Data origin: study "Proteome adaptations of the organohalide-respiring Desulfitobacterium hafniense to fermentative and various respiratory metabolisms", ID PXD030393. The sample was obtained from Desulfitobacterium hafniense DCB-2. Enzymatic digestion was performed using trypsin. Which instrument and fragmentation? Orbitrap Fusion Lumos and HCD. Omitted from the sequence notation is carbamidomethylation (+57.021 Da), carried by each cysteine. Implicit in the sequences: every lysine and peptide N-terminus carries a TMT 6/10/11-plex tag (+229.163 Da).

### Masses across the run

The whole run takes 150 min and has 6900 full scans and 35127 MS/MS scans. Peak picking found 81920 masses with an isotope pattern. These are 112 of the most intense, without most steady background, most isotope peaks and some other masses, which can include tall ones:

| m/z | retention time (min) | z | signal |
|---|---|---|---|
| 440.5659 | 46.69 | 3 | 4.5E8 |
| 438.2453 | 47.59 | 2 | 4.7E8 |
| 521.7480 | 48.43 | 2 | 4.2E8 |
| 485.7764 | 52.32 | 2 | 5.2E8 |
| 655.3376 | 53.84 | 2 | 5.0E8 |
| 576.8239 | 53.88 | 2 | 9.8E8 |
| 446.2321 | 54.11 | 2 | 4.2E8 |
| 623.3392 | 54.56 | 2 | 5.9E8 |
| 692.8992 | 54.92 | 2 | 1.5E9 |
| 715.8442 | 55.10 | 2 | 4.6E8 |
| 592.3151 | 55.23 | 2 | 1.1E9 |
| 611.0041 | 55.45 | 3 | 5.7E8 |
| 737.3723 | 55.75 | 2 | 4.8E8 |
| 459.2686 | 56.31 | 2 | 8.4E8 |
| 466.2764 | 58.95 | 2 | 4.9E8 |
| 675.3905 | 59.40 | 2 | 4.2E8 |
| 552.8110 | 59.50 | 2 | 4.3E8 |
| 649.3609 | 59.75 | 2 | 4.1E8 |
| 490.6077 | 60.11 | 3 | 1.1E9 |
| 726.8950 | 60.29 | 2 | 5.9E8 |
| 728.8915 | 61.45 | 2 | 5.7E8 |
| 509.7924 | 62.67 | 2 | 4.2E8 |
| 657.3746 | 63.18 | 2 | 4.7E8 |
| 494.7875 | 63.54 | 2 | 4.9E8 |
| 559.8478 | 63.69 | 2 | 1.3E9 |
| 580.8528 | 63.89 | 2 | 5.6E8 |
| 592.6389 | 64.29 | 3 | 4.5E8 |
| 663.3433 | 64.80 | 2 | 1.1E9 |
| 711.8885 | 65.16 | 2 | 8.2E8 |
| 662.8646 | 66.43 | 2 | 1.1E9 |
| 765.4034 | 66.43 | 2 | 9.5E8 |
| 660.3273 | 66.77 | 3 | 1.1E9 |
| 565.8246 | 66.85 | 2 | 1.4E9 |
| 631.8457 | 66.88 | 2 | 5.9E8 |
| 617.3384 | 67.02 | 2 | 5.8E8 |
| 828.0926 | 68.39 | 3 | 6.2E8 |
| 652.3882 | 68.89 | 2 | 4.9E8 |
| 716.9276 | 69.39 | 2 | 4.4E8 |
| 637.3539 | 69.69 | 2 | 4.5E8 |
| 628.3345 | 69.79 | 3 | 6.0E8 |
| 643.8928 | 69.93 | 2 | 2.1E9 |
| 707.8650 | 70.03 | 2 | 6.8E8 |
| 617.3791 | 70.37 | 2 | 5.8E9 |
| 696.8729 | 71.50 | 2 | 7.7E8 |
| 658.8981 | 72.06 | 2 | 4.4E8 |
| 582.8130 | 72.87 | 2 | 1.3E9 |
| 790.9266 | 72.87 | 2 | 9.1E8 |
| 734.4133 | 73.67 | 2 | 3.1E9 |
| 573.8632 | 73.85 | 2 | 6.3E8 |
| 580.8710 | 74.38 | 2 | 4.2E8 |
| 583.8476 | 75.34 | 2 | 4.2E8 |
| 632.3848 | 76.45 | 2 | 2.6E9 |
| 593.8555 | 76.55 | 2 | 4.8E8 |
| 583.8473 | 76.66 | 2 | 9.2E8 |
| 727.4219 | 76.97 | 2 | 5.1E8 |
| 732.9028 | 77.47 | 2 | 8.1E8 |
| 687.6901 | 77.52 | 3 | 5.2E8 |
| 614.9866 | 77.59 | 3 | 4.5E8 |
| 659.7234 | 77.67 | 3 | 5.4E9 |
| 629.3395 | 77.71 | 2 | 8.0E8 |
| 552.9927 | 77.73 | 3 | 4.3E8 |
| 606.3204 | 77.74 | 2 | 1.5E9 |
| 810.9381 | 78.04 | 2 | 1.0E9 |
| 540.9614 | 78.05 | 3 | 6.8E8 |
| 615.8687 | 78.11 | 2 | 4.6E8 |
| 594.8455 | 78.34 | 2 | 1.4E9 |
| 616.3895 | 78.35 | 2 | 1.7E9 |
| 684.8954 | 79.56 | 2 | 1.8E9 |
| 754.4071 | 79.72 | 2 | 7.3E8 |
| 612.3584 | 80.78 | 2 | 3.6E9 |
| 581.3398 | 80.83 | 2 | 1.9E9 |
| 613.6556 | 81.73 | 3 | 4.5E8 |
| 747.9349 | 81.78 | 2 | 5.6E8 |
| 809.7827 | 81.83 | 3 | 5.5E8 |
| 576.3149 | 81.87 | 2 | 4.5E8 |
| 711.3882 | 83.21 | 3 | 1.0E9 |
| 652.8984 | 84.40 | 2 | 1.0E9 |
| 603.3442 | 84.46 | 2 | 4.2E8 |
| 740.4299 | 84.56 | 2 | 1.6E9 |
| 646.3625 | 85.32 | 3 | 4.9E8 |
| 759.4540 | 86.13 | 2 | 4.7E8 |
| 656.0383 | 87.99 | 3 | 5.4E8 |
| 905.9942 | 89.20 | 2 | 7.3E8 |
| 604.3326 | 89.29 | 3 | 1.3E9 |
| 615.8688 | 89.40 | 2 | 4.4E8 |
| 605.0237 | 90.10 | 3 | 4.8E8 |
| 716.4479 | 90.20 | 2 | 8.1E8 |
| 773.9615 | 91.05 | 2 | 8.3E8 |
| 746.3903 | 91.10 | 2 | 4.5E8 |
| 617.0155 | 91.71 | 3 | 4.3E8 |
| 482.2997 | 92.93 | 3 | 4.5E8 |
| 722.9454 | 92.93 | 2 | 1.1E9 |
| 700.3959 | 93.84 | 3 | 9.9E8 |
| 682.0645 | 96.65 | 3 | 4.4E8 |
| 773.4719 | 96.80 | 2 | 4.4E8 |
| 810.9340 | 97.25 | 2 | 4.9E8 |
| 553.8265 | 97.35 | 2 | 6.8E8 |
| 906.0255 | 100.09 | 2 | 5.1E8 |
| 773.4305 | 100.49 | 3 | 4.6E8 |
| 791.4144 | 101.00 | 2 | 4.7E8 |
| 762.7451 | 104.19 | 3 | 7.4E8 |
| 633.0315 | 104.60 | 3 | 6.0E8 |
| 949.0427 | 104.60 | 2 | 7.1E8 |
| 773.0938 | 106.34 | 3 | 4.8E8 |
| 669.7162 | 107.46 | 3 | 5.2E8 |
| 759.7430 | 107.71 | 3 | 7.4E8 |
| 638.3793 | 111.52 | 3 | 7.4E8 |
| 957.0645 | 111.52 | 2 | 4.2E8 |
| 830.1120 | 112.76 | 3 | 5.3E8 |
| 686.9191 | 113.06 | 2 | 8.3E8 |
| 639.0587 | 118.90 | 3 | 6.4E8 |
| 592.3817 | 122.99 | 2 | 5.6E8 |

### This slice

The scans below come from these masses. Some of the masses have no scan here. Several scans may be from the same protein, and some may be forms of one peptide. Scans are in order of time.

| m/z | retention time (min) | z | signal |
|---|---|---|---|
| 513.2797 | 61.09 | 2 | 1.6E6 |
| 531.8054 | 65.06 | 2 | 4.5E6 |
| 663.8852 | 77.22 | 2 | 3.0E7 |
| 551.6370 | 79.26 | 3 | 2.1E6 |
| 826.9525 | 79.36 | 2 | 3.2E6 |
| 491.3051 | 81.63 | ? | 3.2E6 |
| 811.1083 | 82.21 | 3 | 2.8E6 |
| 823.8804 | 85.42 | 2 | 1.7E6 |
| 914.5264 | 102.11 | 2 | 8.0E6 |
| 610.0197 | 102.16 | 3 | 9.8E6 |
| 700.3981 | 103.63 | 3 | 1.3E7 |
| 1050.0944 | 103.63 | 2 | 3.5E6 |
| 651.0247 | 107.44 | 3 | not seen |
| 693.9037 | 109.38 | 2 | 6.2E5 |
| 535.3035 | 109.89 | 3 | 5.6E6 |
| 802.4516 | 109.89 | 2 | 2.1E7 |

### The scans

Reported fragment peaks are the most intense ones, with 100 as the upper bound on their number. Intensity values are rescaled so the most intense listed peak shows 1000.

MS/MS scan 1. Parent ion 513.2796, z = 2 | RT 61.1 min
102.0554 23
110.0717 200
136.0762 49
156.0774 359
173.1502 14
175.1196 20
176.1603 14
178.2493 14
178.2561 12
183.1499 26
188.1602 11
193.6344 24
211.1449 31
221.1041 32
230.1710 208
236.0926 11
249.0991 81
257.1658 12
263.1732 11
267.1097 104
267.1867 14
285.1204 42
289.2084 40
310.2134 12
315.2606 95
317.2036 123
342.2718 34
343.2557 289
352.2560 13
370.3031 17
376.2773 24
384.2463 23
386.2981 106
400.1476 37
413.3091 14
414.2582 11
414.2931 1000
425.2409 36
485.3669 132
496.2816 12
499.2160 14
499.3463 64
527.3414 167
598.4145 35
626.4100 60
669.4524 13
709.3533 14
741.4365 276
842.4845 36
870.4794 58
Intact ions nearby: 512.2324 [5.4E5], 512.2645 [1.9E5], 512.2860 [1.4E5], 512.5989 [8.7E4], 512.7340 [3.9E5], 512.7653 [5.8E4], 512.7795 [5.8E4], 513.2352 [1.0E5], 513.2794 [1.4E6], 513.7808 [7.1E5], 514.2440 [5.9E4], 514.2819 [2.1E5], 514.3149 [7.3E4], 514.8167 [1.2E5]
Potential peptides: {"SPLVDEH": 0.99}
Marked peaks: 102.0554 = E immonium, 110.0717 = H immonium, 156.0774 = y1, 230.1710 = tag ion, 267.1097 = y2-H2O, 285.1204 = y2, 289.2084 = a1, 310.2134 = internal-PLV, 317.2036 = b1, 400.1476 = y3, 414.2582 = b2, 425.2409 = internal-PLVD, 499.2160 = y4, 499.3463 = a3, 527.3414 = b3, 598.4145 = a4, 626.4100 = b4, 709.3533 = y6, 741.4365 = b5, 842.4845 = a6, 870.4794 = b6

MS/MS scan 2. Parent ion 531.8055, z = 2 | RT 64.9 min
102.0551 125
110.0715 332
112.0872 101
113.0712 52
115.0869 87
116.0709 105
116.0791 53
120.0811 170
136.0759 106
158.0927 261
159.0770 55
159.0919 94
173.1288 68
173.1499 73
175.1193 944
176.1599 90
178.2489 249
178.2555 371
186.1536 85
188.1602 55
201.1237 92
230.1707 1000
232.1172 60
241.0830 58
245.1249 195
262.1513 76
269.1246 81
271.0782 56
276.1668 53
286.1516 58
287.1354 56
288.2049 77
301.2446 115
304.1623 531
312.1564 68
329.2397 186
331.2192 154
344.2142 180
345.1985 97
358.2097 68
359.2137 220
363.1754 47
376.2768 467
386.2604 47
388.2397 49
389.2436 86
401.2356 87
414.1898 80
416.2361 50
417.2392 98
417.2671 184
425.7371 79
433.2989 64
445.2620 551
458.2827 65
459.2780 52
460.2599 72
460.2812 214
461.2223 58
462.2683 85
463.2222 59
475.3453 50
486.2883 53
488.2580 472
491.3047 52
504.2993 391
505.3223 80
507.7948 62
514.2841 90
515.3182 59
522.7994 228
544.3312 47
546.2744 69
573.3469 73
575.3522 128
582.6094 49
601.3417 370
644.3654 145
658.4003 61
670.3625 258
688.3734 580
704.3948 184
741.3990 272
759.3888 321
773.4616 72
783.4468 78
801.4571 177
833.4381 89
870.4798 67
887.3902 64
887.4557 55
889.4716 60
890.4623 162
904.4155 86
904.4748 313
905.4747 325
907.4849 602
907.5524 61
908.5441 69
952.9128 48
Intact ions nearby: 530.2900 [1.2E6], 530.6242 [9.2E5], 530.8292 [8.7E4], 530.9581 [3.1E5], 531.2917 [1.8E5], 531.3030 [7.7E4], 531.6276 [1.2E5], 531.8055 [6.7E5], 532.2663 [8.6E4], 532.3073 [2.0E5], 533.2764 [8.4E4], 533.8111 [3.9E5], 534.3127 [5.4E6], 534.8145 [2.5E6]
Potential peptides: {"EEISLSR": 0.99}
Marked peaks: 102.0551 = E immonium, 112.0872 = R-NH3 immonium, 158.0927 = y1-NH3, 175.1193 = y1, 230.1707 = tag ion, 245.1249 = y2-NH3, 262.1513 = y2, 331.2192 = a1, 358.2097 = y3-NH3, 359.2137 = b1, 460.2599 = a2, 462.2683 = y4, 488.2580 = b2, 522.7994 = precursor-H2O^2+, 573.3469 = a3, 575.3522 = y5, 601.3417 = b3, 670.3625 = b4-H2O, 688.3734 = b4, 704.3948 = y6, 773.4616 = a5, 783.4468 = b5-H2O, 801.4571 = b5, 870.4798 = b6-H2O

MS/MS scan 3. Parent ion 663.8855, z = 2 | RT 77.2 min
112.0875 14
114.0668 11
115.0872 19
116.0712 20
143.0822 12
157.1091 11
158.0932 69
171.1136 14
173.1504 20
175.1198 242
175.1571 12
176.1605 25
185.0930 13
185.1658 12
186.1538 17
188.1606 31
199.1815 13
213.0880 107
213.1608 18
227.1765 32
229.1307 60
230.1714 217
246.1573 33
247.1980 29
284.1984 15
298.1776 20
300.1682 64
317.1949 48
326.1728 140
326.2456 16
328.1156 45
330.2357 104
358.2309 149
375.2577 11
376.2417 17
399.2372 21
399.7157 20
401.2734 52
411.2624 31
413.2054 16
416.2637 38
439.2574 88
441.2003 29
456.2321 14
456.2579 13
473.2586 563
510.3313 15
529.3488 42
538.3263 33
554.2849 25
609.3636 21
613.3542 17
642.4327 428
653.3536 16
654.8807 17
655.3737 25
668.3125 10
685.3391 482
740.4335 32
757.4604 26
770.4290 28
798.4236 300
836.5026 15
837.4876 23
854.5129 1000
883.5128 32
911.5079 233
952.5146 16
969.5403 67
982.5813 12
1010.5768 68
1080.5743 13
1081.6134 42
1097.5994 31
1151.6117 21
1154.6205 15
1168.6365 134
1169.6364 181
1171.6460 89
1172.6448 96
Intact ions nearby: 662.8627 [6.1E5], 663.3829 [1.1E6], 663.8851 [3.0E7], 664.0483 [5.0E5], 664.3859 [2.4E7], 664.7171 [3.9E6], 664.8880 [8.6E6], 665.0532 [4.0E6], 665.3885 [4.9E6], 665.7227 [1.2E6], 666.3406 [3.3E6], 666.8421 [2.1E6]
Potential peptides: {"QDPDILVAAR": 0.99}
Marked peaks: 112.0875 = R-NH3 immonium, 115.0872 = internal-AA-CO, 143.0822 = internal-AA, 157.1091 = y1-H2O, 158.0932 = y1-NH3, 171.1136 = internal-VA, 175.1198 = y1, 185.0930 = internal-DP-CO, 185.1658 = internal-LV-CO, 199.1815 = internal-IL-CO, 213.0880 = internal-DP, 213.1608 = internal-LV, 227.1765 = internal-IL, 229.1307 = y2-NH3, 230.1714 = tag ion, 246.1573 = y2, 284.1984 = internal-LVA, 300.1682 = y3-NH3, 317.1949 = y3, 326.1728 = internal-PDI, 326.2456 = internal-ILV, 328.1156 = internal-DPD, 330.2357 = a1, 358.2309 = b1, 399.2372 = y4-NH3, 416.2637 = y4, 439.2574 = internal-PDIL, 441.2003 = internal-DPDI, 456.2321 = b2-NH3, 473.2586 = b2, 529.3488 = y5, 538.3263 = internal-PDILV, 609.3636 = internal-PDILVA, 642.4327 = y6, 654.8807 = precursor-H2O^2+, 655.3737 = precursor-NH3^2+, 668.3125 = b4-NH3, 685.3391 = b4, 740.4335 = y7-NH3, 757.4604 = y7, 770.4290 = a5, 798.4236 = b5, 836.5026 = y8-H2O, 837.4876 = y8-NH3, 854.5129 = y8, 883.5128 = a6, 911.5079 = b6, 952.5146 = y9-NH3, 969.5403 = y9, 982.5813 = a7, 1010.5768 = b7, 1081.6134 = b8

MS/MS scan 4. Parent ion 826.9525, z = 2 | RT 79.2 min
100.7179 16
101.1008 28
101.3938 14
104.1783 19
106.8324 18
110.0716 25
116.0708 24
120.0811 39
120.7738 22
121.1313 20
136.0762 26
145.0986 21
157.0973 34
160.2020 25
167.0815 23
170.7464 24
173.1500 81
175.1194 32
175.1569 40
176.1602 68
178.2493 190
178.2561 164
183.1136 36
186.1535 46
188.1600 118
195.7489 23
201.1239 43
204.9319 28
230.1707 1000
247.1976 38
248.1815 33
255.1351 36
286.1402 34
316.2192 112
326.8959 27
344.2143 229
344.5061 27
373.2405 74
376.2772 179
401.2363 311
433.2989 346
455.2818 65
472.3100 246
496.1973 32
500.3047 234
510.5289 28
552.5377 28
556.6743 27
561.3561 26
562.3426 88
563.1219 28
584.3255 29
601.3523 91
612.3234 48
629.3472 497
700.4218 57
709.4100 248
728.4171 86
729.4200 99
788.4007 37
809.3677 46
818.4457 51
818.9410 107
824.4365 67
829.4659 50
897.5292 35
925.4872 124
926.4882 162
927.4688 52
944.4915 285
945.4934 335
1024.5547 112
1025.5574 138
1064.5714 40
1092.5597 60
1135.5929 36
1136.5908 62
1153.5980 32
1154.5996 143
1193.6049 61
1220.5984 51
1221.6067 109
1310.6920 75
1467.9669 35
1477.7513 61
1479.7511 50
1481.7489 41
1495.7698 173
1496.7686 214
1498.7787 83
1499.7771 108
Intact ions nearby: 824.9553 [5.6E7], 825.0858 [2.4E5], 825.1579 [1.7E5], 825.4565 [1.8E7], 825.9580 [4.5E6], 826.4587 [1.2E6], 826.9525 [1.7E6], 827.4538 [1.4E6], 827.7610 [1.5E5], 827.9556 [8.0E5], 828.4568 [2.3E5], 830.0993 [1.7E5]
Potential peptides: {"NGVEVTDFEGK": 0.99}
Marked peaks: 120.0811 = F immonium, 157.0973 = internal-GV, 183.1136 = internal-VT-H2O, 201.1239 = internal-VT, 230.1707 = tag ion, 286.1402 = internal-GVE, 316.2192 = a1, 344.2143 = b1, 373.2405 = a2, 376.2772 = y1, 401.2363 = b2, 433.2989 = y2, 472.3100 = a3, 500.3047 = b3, 562.3426 = y3, 601.3523 = a4, 612.3234 = b4-NH3, 629.3472 = b4, 700.4218 = a5, 709.4100 = y4, 728.4171 = b5, 818.4457 = precursor-NH3^2+, 824.4365 = y5, 829.4659 = b6, 925.4872 = y6, 926.4882 = b7-H2O, 927.4688 = b7-NH3, 944.4915 = b7, 945.4934 = b7 13C, 1024.5547 = y7, 1025.5574 = y7 13C, 1135.5929 = y8-H2O, 1153.5980 = y8, 1220.5984 = b9

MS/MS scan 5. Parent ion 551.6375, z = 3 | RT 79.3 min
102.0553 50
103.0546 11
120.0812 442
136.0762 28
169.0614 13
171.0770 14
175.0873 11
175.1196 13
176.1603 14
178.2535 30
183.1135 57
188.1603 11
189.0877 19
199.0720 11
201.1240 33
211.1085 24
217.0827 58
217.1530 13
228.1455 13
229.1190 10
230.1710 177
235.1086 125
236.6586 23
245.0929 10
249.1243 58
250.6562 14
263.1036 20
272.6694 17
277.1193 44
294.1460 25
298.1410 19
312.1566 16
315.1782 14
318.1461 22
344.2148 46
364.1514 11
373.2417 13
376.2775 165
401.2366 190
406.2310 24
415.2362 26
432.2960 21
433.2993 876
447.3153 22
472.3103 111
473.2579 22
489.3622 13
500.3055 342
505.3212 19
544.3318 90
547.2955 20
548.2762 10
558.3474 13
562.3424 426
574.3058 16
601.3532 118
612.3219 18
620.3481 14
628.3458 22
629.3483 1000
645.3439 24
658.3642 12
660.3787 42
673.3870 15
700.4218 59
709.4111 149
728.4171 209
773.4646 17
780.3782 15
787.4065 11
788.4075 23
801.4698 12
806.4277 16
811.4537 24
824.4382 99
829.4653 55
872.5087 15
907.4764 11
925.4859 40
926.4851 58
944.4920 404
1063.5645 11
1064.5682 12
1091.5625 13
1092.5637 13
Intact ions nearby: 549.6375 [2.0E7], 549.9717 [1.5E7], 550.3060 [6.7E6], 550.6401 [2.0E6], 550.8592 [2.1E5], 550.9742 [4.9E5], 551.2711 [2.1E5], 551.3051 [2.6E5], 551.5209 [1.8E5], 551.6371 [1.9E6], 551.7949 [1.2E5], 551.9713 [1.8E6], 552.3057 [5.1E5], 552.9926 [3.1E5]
Same neutral mass as scan 4, in a different charge state and at about the same time. Shared peaks include that scan's b6, b7, y1, y2, y3, y4, y5 and y6.
Potential peptides: {"NGVEVTDFEGK": 0.99}
Marked peaks: 102.0553 = E immonium, 120.0812 = F immonium, 183.1135 = internal-VT-H2O, 189.0877 = internal-TD-CO, 199.0720 = internal-TD-H2O, 201.1240 = internal-VT, 211.1085 = internal-VE-H2O, 217.0827 = internal-TD, 217.1530 = y2^2+, 229.1190 = internal-VE, 230.1710 = tag ion, 235.1086 = internal-DF-CO, 249.1243 = internal-FE-CO, 263.1036 = internal-DF, 272.6694 = y3-H2O^2+, 277.1193 = internal-FE, 344.2148 = b1, 364.1514 = internal-TDF, 373.2417 = a2, 376.2775 = y1, 401.2366 = b2, 433.2993 = y2, 472.3103 = a3, 500.3055 = b3, 544.3318 = y3-H2O, 562.3424 = y3, 601.3532 = a4, 612.3219 = b4-NH3, 629.3483 = b4, 700.4218 = a5, 709.4111 = y4, 728.4171 = b5, 801.4698 = a6, 806.4277 = y5-H2O, 811.4537 = b6-H2O, 824.4382 = y5, 829.4653 = b6, 907.4764 = y6-H2O, 925.4859 = y6, 926.4851 = b7-H2O, 944.4920 = b7, 1063.5645 = a8, 1064.5682 = a8 13C, 1091.5625 = b8, 1092.5637 = b8 13C

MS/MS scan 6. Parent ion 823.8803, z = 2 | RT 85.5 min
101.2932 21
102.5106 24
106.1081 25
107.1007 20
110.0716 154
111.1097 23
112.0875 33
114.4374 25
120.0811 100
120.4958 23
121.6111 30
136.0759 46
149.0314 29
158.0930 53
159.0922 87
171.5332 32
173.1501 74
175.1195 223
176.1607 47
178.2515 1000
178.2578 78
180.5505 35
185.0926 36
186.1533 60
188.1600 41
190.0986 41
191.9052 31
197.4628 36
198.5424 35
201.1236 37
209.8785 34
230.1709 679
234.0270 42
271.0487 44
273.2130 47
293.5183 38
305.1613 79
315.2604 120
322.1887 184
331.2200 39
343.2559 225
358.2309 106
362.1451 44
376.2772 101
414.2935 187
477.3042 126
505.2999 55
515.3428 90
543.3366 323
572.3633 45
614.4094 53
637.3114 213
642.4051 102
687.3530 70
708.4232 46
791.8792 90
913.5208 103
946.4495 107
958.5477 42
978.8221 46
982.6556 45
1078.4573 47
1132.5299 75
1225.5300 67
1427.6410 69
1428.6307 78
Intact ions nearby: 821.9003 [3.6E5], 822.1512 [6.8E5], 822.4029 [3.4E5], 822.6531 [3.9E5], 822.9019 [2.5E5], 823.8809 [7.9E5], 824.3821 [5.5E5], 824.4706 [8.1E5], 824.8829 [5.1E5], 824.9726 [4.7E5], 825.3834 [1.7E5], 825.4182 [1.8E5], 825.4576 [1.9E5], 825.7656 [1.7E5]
Potential peptides: {"QFM[+15.9949]ENDWEFR": 0.99}
Marked peaks: 112.0875 = R-NH3 immonium, 120.0811 = F immonium, 158.0930 = y1-NH3, 159.0922 = W immonium, 175.1195 = y1, 230.1709 = tag ion, 305.1613 = y2-NH3, 322.1887 = y2, 358.2309 = b1, 477.3042 = a2, 505.2999 = b2, 637.3114 = y4, 791.8792 = precursor-CH4SO^2+, 946.4495 = b6-CH4SO, 1078.4573 = y8-CH4SO, 1132.5299 = b7-CH4SO, 1225.5300 = y9-CH4SO

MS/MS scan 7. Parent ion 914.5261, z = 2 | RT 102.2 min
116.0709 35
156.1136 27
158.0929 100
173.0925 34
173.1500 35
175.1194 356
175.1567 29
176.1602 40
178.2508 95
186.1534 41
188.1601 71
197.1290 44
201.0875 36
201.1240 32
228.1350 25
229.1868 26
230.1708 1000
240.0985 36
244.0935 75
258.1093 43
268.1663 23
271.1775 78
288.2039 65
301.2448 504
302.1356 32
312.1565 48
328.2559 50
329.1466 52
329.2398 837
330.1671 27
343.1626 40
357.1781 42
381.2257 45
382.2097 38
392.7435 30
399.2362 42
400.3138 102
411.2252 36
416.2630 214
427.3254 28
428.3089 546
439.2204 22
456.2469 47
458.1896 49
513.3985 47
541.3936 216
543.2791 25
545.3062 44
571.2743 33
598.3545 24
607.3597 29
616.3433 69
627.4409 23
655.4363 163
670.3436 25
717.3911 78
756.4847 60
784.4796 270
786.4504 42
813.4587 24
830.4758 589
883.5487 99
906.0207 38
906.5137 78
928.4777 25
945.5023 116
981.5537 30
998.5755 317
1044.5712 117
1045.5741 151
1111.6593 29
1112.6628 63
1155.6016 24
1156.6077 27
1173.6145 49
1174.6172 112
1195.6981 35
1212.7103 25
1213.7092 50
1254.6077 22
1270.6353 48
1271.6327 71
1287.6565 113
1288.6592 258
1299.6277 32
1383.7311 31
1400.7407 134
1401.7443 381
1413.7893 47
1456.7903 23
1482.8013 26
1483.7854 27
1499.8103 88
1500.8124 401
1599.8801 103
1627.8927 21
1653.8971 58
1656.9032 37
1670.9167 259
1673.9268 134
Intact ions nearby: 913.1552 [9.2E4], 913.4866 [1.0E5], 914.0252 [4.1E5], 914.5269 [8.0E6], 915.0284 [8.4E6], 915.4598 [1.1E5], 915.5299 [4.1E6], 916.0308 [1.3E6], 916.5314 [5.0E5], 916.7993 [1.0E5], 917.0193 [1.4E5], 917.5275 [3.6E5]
Potential peptides: {"VVLNEVDLTAEQLR": 0.99}
Marked peaks: 158.0929 = y1-NH3, 173.0925 = internal-TA, 175.1194 = y1, 201.0875 = internal-AE, 228.1350 = internal-LN, 230.1708 = tag ion, 240.0985 = internal-EQ-H2O, 244.0935 = internal-NE, 258.1093 = internal-EQ, 271.1775 = y2-NH3, 288.2039 = y2, 301.2448 = a1, 302.1356 = internal-TAE, 312.1565 = internal-DLT-H2O, 329.1466 = internal-AEQ, 329.2398 = b1, 330.1671 = internal-DLT, 343.1626 = internal-NEV, 357.1781 = internal-LNE, 399.2362 = y3-NH3, 400.3138 = a2, 416.2630 = y3, 428.3089 = b2, 456.2469 = internal-VLNE, 458.1896 = internal-NEVD, 513.3985 = a3, 541.3936 = b3, 545.3062 = y4, 616.3433 = y5, 627.4409 = a4, 655.4363 = b4, 717.3911 = y6, 756.4847 = a5, 784.4796 = b5, 830.4758 = y7, 883.5487 = b6, 906.0207 = precursor-NH3^2+, 928.4777 = y8-NH3, 945.5023 = y8, 981.5537 = b7-NH3, 998.5755 = b7, 1044.5712 = y9, 1045.5741 = y9 13C, 1111.6593 = b8, 1155.6016 = y10-H2O, 1156.6077 = y10-H2O 13C, 1173.6145 = y10, 1212.7103 = b9, 1270.6353 = y11-NH3, 1271.6327 = y11-NH3 13C, 1287.6565 = y11, 1400.7407 = y12, 1499.8103 = y13

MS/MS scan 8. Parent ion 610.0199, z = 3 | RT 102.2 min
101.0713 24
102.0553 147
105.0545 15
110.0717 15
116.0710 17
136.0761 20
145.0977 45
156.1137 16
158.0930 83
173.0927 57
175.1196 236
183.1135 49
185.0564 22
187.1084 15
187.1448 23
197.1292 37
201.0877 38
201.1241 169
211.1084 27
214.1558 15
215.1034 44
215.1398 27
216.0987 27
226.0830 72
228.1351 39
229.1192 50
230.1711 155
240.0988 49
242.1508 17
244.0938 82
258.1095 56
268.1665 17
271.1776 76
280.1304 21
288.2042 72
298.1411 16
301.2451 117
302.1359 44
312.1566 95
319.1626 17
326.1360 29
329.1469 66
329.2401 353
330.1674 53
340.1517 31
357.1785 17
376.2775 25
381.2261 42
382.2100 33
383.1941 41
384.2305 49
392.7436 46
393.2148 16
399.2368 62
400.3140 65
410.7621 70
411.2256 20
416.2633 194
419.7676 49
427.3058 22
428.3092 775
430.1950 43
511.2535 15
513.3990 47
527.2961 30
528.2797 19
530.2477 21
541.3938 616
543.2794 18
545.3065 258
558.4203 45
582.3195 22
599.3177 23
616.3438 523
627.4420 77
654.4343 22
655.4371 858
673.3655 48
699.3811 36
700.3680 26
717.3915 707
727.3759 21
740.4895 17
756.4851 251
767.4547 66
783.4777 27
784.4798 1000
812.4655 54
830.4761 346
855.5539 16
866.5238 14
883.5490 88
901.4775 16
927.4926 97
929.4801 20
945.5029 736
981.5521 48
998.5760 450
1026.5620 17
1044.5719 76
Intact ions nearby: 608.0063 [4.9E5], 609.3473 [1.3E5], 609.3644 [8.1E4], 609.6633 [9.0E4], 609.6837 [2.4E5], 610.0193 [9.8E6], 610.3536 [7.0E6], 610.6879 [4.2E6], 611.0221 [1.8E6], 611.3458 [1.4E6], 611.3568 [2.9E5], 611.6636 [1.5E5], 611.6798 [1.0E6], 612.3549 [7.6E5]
Same neutral mass as scan 7, at another charge and at about the same time. Shared peaks include scan 7's y2, y3, y4, y5, y6, y7, y8 and y9.
Potential peptides: {"VVLNEVDLTAEQLR": 0.99}
Marked peaks: 101.0713 = Q immonium, 102.0553 = E immonium, 145.0977 = internal-TA-CO, 158.0930 = y1-NH3, 173.0927 = internal-TA, 175.1196 = y1, 187.1084 = internal-VD-CO, 187.1448 = internal-LT-CO, 197.1292 = internal-LT-H2O, 201.0877 = internal-AE, 201.1241 = internal-EV-CO, 211.1084 = internal-EV-H2O, 214.1558 = internal-QL-CO, 215.1034 = internal-VD, 215.1398 = internal-LT, 216.0987 = internal-NE-CO, 226.0830 = internal-NE-H2O, 228.1351 = internal-LN, 229.1192 = internal-EV, 230.1711 = tag ion, 240.0988 = internal-EQ-H2O, 242.1508 = internal-QL, 244.0938 = internal-NE, 258.1095 = internal-EQ, 271.1776 = y2-NH3, 288.2042 = y2, 301.2451 = a1, 302.1359 = internal-TAE, 312.1566 = internal-DLT-H2O, 329.1469 = internal-AEQ, 329.2401 = b1, 330.1674 = internal-DLT, 357.1785 = internal-LNE, 399.2368 = y3-NH3, 400.3140 = a2, 416.2633 = y3, 428.3092 = b2, 430.1950 = internal-TAEQ, 513.3990 = a3, 527.2961 = y4-H2O, 528.2797 = y4-NH3, 541.3938 = b3, 545.3065 = y4, 599.3177 = y5-NH3, 616.3438 = y5, 627.4420 = a4, 655.4371 = b4, 699.3811 = y6-H2O, 700.3680 = y6-NH3, 717.3915 = y6, 756.4851 = a5, 767.4547 = b5-NH3, 784.4798 = b5, 812.4655 = y7-H2O, 830.4761 = y7, 855.5539 = a6, 866.5238 = b6-NH3, 883.5490 = b6, 927.4926 = y8-H2O, 945.5029 = y8, 981.5521 = b7-NH3, 998.5760 = b7, 1026.5620 = y9-H2O, 1044.5719 = y9

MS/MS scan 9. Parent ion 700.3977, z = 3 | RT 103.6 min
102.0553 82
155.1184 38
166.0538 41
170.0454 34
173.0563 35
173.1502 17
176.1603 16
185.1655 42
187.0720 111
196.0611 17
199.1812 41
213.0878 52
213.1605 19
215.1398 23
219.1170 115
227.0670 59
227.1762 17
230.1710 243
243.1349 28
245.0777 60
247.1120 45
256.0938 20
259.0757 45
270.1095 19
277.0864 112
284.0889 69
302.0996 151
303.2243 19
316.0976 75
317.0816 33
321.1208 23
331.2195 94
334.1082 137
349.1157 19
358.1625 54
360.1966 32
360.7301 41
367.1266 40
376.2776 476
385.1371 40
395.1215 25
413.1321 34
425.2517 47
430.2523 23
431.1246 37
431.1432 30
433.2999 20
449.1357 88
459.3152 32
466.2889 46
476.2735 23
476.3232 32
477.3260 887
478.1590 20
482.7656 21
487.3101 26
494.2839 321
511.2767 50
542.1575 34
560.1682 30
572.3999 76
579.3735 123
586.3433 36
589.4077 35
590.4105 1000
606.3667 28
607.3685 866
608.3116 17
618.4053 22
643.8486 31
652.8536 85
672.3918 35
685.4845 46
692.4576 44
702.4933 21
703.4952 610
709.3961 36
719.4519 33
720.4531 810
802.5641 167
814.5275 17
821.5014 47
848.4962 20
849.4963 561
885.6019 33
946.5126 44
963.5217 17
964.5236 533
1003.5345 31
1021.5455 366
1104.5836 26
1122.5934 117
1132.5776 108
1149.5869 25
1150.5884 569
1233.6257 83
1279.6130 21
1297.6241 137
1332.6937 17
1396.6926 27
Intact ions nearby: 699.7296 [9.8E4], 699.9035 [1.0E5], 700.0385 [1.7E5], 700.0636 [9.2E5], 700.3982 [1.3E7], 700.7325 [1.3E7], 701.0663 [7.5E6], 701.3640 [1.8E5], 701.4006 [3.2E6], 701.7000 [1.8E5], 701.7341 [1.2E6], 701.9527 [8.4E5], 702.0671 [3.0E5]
Potential peptides: {"TYIIEDGEM[+15.9949]VILTK": 0.99}
Marked peaks: 102.0553 = E immonium, 173.0563 = internal-DG, 185.1655 = internal-VI-CO, 187.0720 = internal-GE, 199.1812 = internal-II-CO, 213.1605 = internal-VI, 215.1398 = internal-LT, 219.1170 = internal-M[+15.9949]V-CO, 227.0670 = internal-ED-H2O, 227.1762 = internal-II, 230.1710 = tag ion, 243.1349 = internal-IE, 245.0777 = internal-ED, 247.1120 = internal-M[+15.9949]V, 259.0757 = internal-EM[+15.9949]-H2O, 277.0864 = internal-EM[+15.9949], 284.0889 = internal-EDG-H2O, 302.0996 = internal-EDG, 303.2243 = a1, 316.0976 = internal-GEM[+15.9949]-H2O, 331.2195 = b1, 334.1082 = internal-GEM[+15.9949], 358.1625 = internal-IED, 360.1966 = internal-M[+15.9949]VI, 376.2776 = y1, 431.1432 = internal-EDGE, 449.1357 = internal-DGEM[+15.9949], 459.3152 = y2-H2O, 466.2889 = a2, 476.2735 = b2-H2O, 477.3260 = y2, 494.2839 = b2, 572.3999 = y3-H2O, 579.3735 = a3, 590.4105 = y3, 607.3685 = b3, 685.4845 = y4-H2O, 692.4576 = a4, 703.4952 = y4, 720.4531 = b4, 802.5641 = y5, 821.5014 = a5, 849.4963 = b5, 885.6019 = y6-CH4SO, 946.5126 = b6-H2O, 964.5236 = b6, 1003.5345 = b7-H2O, 1021.5455 = b7, 1122.5934 = a8, 1132.5776 = b8-H2O, 1150.5884 = b8, 1233.6257 = b9-CH4SO, 1279.6130 = b9-H2O, 1297.6241 = b9, 1332.6937 = b10-CH4SO, 1396.6926 = b10

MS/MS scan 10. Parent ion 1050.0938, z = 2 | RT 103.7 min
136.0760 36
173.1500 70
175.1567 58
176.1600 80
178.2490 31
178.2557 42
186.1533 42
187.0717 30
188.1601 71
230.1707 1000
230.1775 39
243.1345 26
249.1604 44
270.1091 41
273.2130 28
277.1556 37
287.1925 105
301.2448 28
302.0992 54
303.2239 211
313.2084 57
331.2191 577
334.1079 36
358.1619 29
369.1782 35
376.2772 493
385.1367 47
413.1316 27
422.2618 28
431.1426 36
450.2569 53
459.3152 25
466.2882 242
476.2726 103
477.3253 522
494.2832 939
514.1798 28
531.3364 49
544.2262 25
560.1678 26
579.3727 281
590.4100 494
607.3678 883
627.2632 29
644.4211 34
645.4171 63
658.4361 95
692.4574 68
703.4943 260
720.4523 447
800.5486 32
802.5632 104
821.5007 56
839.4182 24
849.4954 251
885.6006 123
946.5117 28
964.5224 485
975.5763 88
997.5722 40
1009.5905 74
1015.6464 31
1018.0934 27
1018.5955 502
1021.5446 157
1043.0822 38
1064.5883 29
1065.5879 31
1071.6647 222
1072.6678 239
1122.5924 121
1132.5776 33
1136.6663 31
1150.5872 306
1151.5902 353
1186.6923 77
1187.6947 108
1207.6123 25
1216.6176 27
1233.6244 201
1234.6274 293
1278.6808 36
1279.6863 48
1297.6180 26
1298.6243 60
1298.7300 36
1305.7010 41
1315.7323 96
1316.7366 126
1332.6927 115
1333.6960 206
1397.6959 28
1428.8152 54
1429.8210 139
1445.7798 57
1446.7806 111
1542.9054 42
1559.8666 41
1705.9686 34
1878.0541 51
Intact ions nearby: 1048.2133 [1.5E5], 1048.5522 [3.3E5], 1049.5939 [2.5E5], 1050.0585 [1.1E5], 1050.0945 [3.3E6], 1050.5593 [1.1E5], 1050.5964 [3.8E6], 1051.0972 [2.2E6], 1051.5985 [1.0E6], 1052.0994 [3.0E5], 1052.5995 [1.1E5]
Same neutral mass as scan 9, at another charge and at about the same time. The peaks in common include that scan's b7, b8, b9, y1, y2, y3, y4 and y5.
Potential peptides: {"TYIIEDGEM[+15.9949]VILTK": 0.99}
Marked peaks: 136.0760 = Y immonium, 187.0717 = internal-GE, 230.1707 = tag ion, 243.1345 = internal-IE, 249.1604 = internal-YI-CO, 277.1556 = internal-YI, 302.0992 = internal-EDG, 303.2239 = a1, 331.2191 = b1, 334.1079 = internal-GEM[+15.9949], 358.1619 = internal-IED, 376.2772 = y1, 431.1426 = internal-EDGE, 459.3152 = y2-H2O, 466.2882 = a2, 476.2726 = b2-H2O, 477.3253 = y2, 494.2832 = b2, 579.3727 = a3, 590.4100 = y3, 607.3678 = b3, 692.4574 = a4, 703.4943 = y4, 720.4523 = b4, 802.5632 = y5, 821.5007 = a5, 849.4954 = b5, 885.6006 = y6-CH4SO, 946.5117 = b6-H2O, 964.5224 = b6, 1018.0934 = precursor-CH4SO^2+, 1021.5446 = b7, 1071.6647 = y8-CH4SO, 1072.6678 = y8-CH4SO 13C, 1122.5924 = a8, 1132.5776 = b8-H2O, 1150.5872 = b8, 1151.5902 = b8 13C, 1186.6923 = y9-CH4SO, 1187.6947 = y9-CH4SO 13C, 1233.6244 = b9-CH4SO, 1234.6274 = b9-CH4SO 13C, 1297.6180 = b9, 1315.7323 = y10-CH4SO, 1316.7366 = y10-CH4SO 13C, 1332.6927 = b10-CH4SO, 1428.8152 = y11-CH4SO, 1445.7798 = b11-CH4SO

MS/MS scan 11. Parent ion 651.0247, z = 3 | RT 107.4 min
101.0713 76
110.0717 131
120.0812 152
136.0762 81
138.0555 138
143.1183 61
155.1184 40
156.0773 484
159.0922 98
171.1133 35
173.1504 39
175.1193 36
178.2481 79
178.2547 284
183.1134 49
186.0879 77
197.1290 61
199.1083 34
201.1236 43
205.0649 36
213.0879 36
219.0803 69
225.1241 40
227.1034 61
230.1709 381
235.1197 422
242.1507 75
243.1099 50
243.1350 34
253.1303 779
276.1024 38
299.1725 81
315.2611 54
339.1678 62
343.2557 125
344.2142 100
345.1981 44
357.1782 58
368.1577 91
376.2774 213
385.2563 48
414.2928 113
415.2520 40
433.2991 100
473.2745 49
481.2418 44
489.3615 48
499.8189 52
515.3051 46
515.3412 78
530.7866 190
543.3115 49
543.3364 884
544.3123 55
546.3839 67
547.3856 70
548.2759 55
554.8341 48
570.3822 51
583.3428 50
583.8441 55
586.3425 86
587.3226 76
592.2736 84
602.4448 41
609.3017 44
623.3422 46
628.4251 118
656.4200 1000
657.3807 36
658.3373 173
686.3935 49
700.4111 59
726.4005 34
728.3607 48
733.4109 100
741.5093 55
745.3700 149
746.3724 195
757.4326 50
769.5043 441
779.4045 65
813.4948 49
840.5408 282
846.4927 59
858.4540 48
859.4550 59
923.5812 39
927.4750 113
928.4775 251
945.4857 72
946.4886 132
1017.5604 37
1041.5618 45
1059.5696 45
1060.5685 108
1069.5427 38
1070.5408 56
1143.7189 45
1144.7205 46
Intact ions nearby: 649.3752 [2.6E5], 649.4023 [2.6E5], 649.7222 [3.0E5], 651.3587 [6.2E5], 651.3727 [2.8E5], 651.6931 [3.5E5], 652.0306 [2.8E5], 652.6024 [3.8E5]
Potential peptides: {"LAEIIAM[+15.9949]GQGIQIDPH": 0.99}
Marked peaks: 101.0713 = Q immonium, 110.0717 = H immonium, 143.1183 = internal-GI-CO, 156.0773 = y1, 171.1133 = internal-GI, 186.0879 = internal-GQ, 205.0649 = internal-M[+15.9949]G, 213.0879 = internal-DP, 219.0803 = internal-AM[+15.9949], 225.1241 = internal-EI-H2O, 230.1709 = tag ion, 235.1197 = y2-H2O, 242.1507 = internal-IQ, 243.1099 = internal-GQG, 243.1350 = internal-EI, 253.1303 = y2, 276.1024 = internal-AM[+15.9949]G, 299.1725 = internal-QGI, 315.2611 = a1, 343.2557 = b1, 357.1782 = internal-QID, 368.1577 = y3, 414.2928 = b2, 481.2418 = y4, 515.3412 = a3, 543.3364 = b3, 592.2736 = y5-NH3, 609.3017 = y5, 628.4251 = a4, 656.4200 = b4, 741.5093 = a5, 769.5043 = b5, 779.4045 = y7, 840.5408 = b6, 923.5812 = b7-CH4SO

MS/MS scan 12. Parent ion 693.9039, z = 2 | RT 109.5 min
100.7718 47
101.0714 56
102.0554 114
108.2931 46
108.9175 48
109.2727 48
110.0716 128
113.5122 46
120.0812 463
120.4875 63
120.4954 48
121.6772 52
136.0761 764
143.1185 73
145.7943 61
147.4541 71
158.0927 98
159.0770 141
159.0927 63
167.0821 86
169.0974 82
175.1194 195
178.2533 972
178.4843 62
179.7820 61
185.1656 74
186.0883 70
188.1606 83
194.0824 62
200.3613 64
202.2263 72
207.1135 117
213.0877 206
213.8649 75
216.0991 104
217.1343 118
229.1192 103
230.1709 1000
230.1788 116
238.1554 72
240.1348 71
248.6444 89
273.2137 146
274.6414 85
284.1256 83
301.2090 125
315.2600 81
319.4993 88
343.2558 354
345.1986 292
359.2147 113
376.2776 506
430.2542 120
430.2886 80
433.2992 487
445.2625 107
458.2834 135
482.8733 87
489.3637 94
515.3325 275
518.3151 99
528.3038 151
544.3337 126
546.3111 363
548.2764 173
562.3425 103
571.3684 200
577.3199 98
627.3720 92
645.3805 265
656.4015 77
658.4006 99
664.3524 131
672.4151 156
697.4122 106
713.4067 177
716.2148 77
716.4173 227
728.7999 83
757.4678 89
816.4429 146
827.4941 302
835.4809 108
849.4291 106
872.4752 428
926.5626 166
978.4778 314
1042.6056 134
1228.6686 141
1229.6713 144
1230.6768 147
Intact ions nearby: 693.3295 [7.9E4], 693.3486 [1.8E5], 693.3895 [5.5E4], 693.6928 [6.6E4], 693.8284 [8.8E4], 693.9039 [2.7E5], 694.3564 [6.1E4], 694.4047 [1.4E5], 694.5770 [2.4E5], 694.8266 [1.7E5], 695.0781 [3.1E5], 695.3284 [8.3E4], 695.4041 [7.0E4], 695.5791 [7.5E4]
Potential peptides: {"DILWDINLR": 0.45}
Marked peaks: 158.0927 = y1-NH3, 159.0927 = W immonium, 175.1194 = y1, 230.1709 = tag ion, 345.1986 = b1, 430.2886 = a2, 458.2834 = b2, 515.3325 = y4, 571.3684 = b3, 816.4429 = y6, 872.4752 = b5, 1042.6056 = y8

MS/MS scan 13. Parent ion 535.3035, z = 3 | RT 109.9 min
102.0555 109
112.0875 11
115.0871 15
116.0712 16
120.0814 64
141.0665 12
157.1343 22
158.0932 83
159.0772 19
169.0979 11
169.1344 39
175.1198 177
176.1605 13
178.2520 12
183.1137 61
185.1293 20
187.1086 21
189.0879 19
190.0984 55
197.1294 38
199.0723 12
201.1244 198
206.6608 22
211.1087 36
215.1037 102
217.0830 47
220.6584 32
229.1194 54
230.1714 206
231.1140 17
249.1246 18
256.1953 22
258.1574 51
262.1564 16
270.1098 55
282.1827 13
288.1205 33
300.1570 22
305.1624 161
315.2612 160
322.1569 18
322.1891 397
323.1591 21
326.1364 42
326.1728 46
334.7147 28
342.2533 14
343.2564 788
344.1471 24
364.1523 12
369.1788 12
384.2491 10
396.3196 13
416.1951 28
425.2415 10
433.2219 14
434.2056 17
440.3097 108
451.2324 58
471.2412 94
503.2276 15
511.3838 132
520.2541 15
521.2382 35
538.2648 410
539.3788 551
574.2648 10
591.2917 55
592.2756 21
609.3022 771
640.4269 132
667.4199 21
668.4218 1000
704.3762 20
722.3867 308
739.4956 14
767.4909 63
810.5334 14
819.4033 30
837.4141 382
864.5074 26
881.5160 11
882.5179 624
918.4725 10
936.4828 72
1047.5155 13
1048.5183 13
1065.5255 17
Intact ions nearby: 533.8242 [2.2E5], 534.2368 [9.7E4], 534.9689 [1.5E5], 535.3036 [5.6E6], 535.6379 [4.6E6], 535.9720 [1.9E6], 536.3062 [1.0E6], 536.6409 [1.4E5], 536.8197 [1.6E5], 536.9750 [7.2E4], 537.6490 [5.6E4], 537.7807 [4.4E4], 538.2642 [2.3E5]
Potential peptides: {"LPVEVDIASEFR": 0.99}
Marked peaks: 102.0555 = E immonium, 112.0875 = R-NH3 immonium, 120.0814 = F immonium, 141.0665 = internal-AS-H2O, 157.1343 = internal-IA-CO, 158.0932 = y1-NH3, 159.0772 = internal-AS, 169.1344 = internal-PV-CO, 175.1198 = y1, 185.1293 = internal-IA, 187.1086 = internal-VD-CO, 189.0879 = internal-SE-CO, 197.1294 = internal-PV, 199.0723 = internal-SE-H2O, 201.1244 = internal-VE-CO, 211.1087 = internal-VE-H2O, 215.1037 = internal-VD, 217.0830 = internal-SE, 229.1194 = internal-VE, 230.1714 = tag ion, 270.1098 = internal-ASE-H2O, 288.1205 = internal-ASE, 300.1570 = internal-DIA, 305.1624 = y2-NH3, 315.2612 = a1, 322.1891 = y2, 326.1364 = internal-EVD-H2O, 326.1728 = internal-PVE, 343.2564 = b1, 344.1471 = internal-EVD, 364.1523 = internal-SEF, 425.2415 = internal-PVEV, 433.2219 = y3-H2O, 434.2056 = y3-NH3, 440.3097 = b2, 451.2324 = y3, 511.3838 = a3, 520.2541 = y4-H2O, 521.2382 = y4-NH3, 538.2648 = y4, 539.3788 = b3, 591.2917 = y5-H2O, 592.2756 = y5-NH3, 609.3022 = y5, 640.4269 = a4, 668.4218 = b4, 704.3762 = y6-H2O, 722.3867 = y6, 739.4956 = a5, 767.4909 = b5, 819.4033 = y7-H2O, 837.4141 = y7, 864.5074 = b6-H2O, 882.5179 = b6, 918.4725 = y8-H2O, 936.4828 = y8, 1047.5155 = y9-H2O, 1048.5183 = y9-H2O 13C, 1065.5255 = y9

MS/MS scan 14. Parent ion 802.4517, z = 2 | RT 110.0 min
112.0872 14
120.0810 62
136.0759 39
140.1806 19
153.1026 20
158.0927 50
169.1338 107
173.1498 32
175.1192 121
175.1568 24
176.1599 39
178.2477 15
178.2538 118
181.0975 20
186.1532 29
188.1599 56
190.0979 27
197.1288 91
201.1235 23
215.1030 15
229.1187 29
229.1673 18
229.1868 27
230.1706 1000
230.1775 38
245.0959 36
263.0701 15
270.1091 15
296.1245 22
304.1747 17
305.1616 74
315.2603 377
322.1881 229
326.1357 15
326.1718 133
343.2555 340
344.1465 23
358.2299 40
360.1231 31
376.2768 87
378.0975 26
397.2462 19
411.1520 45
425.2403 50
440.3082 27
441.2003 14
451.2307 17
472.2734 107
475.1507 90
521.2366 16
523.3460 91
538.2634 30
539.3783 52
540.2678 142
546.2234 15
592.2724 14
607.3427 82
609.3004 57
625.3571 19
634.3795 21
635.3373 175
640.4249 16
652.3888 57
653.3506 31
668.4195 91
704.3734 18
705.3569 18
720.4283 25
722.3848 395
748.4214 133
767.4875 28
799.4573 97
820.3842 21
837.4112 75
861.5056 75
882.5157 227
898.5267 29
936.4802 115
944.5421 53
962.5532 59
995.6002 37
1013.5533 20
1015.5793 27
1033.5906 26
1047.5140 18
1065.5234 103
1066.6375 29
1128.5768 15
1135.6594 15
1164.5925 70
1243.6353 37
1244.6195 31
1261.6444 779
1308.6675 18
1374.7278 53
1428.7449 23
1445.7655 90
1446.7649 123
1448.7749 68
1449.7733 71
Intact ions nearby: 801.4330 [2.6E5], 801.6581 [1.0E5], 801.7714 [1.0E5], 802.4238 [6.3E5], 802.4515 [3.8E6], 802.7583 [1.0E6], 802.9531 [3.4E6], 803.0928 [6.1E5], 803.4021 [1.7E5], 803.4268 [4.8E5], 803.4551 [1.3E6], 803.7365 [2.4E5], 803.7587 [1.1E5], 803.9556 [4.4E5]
Same neutral mass as scan 13, at another charge and at about the same time. The peaks in common include that scan's y2, y3, y4, y5, y6, y7, y8 and y9.
Potential peptides: {"LPVEVDIASEFR": 0.99}
Marked peaks: 112.0872 = R-NH3 immonium, 120.0810 = F immonium, 158.0927 = y1-NH3, 169.1338 = internal-PV-CO, 175.1192 = y1, 197.1288 = internal-PV, 201.1235 = internal-VE-CO, 215.1030 = internal-VD, 229.1187 = internal-VE, 230.1706 = tag ion, 305.1616 = y2-NH3, 315.2603 = a1, 322.1881 = y2, 326.1357 = internal-EVD-H2O, 326.1718 = internal-PVE, 343.2555 = b1, 344.1465 = internal-EVD, 425.2403 = internal-PVEV, 440.3082 = b2, 451.2307 = y3, 521.2366 = y4-NH3, 538.2634 = y4, 539.3783 = b3, 540.2678 = internal-PVEVD, 592.2724 = y5-NH3, 609.3004 = y5, 640.4249 = a4, 653.3506 = internal-PVEVDI, 668.4195 = b4, 704.3734 = y6-H2O, 705.3569 = y6-NH3, 722.3848 = y6, 767.4875 = b5, 820.3842 = y7-NH3, 837.4112 = y7, 882.5157 = b6, 936.4802 = y8, 995.6002 = b7, 1047.5140 = y9-H2O, 1065.5234 = y9, 1066.6375 = b8, 1135.6594 = b9-H2O, 1164.5925 = y10, 1243.6353 = y11-H2O, 1244.6195 = y11-NH3, 1261.6444 = y11
Probable second peptide in the scan: QNYILTAPM[+15.9949]DDVFEFK/3 at m/z 802.42, with 376.2768 = y1, 472.2734 = b2, 523.3460 = y2, 635.3373 = b3, 652.3888 = y3, 748.4214 = b4, 799.4573 = y4, 861.5056 = b5, 898.5267 = y5, 962.5532 = b6, 1013.5533 = y6, 1033.5906 = b7, 1128.5768 = y7

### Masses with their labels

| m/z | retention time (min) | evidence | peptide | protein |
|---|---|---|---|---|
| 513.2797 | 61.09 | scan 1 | SPLVDEH | glmS |
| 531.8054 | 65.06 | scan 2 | EEISLSR | Alpha-1,4 glucan phosphorylase (B8G1G6) |
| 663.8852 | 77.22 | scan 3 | QDPDILVAAR | glmS |
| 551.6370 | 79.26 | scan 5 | NGVEVTDFEGK | glmS |
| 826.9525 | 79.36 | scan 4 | NGVEVTDFEGK | glmS |
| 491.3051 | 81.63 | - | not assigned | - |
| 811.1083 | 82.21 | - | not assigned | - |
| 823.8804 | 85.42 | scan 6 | QFM[+15.9949]ENDWEFR | Alpha-1,4 glucan phosphorylase (B8G1G6) |
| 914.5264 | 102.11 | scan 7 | VVLNEVDLTAEQLR | glmS |
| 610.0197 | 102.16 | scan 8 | VVLNEVDLTAEQLR | glmS |
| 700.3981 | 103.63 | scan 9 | TYIIEDGEM[+15.9949]VILTK | glmS |
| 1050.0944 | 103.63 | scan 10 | TYIIEDGEM[+15.9949]VILTK | glmS |
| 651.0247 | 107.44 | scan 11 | LAEIIAM[+15.9949]GQGIQIDPH | Alpha-1,4 glucan phosphorylase (B8G1G6) |
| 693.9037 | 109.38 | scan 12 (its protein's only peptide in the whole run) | DILWDINLR (only a guess) | ABC transporter related (B8FYU9), if the peptide is right (rests on one peptide) |
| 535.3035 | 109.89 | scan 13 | LPVEVDIASEFR | glmS |
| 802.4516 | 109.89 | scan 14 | LPVEVDIASEFR | glmS |

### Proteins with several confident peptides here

- Scans 1, 3, 4, 5, 7, 8, 9, 10, 13 and 14: 6 peptides of Glutamine--fructose-6-phosphate aminotransferase [isomerizing] (glmS, B8FX13). These scans cover residues 164-173, 203-227, 276-289, 319-330 and 333-339 of its 607 residues.
- Scans 2, 6 and 11: 3 peptides of Alpha-1,4 glucan phosphorylase (Dhaf_3199, B8G1G6). These scans cover residues 42-48, 522-537 and 727-736 of its 811 residues.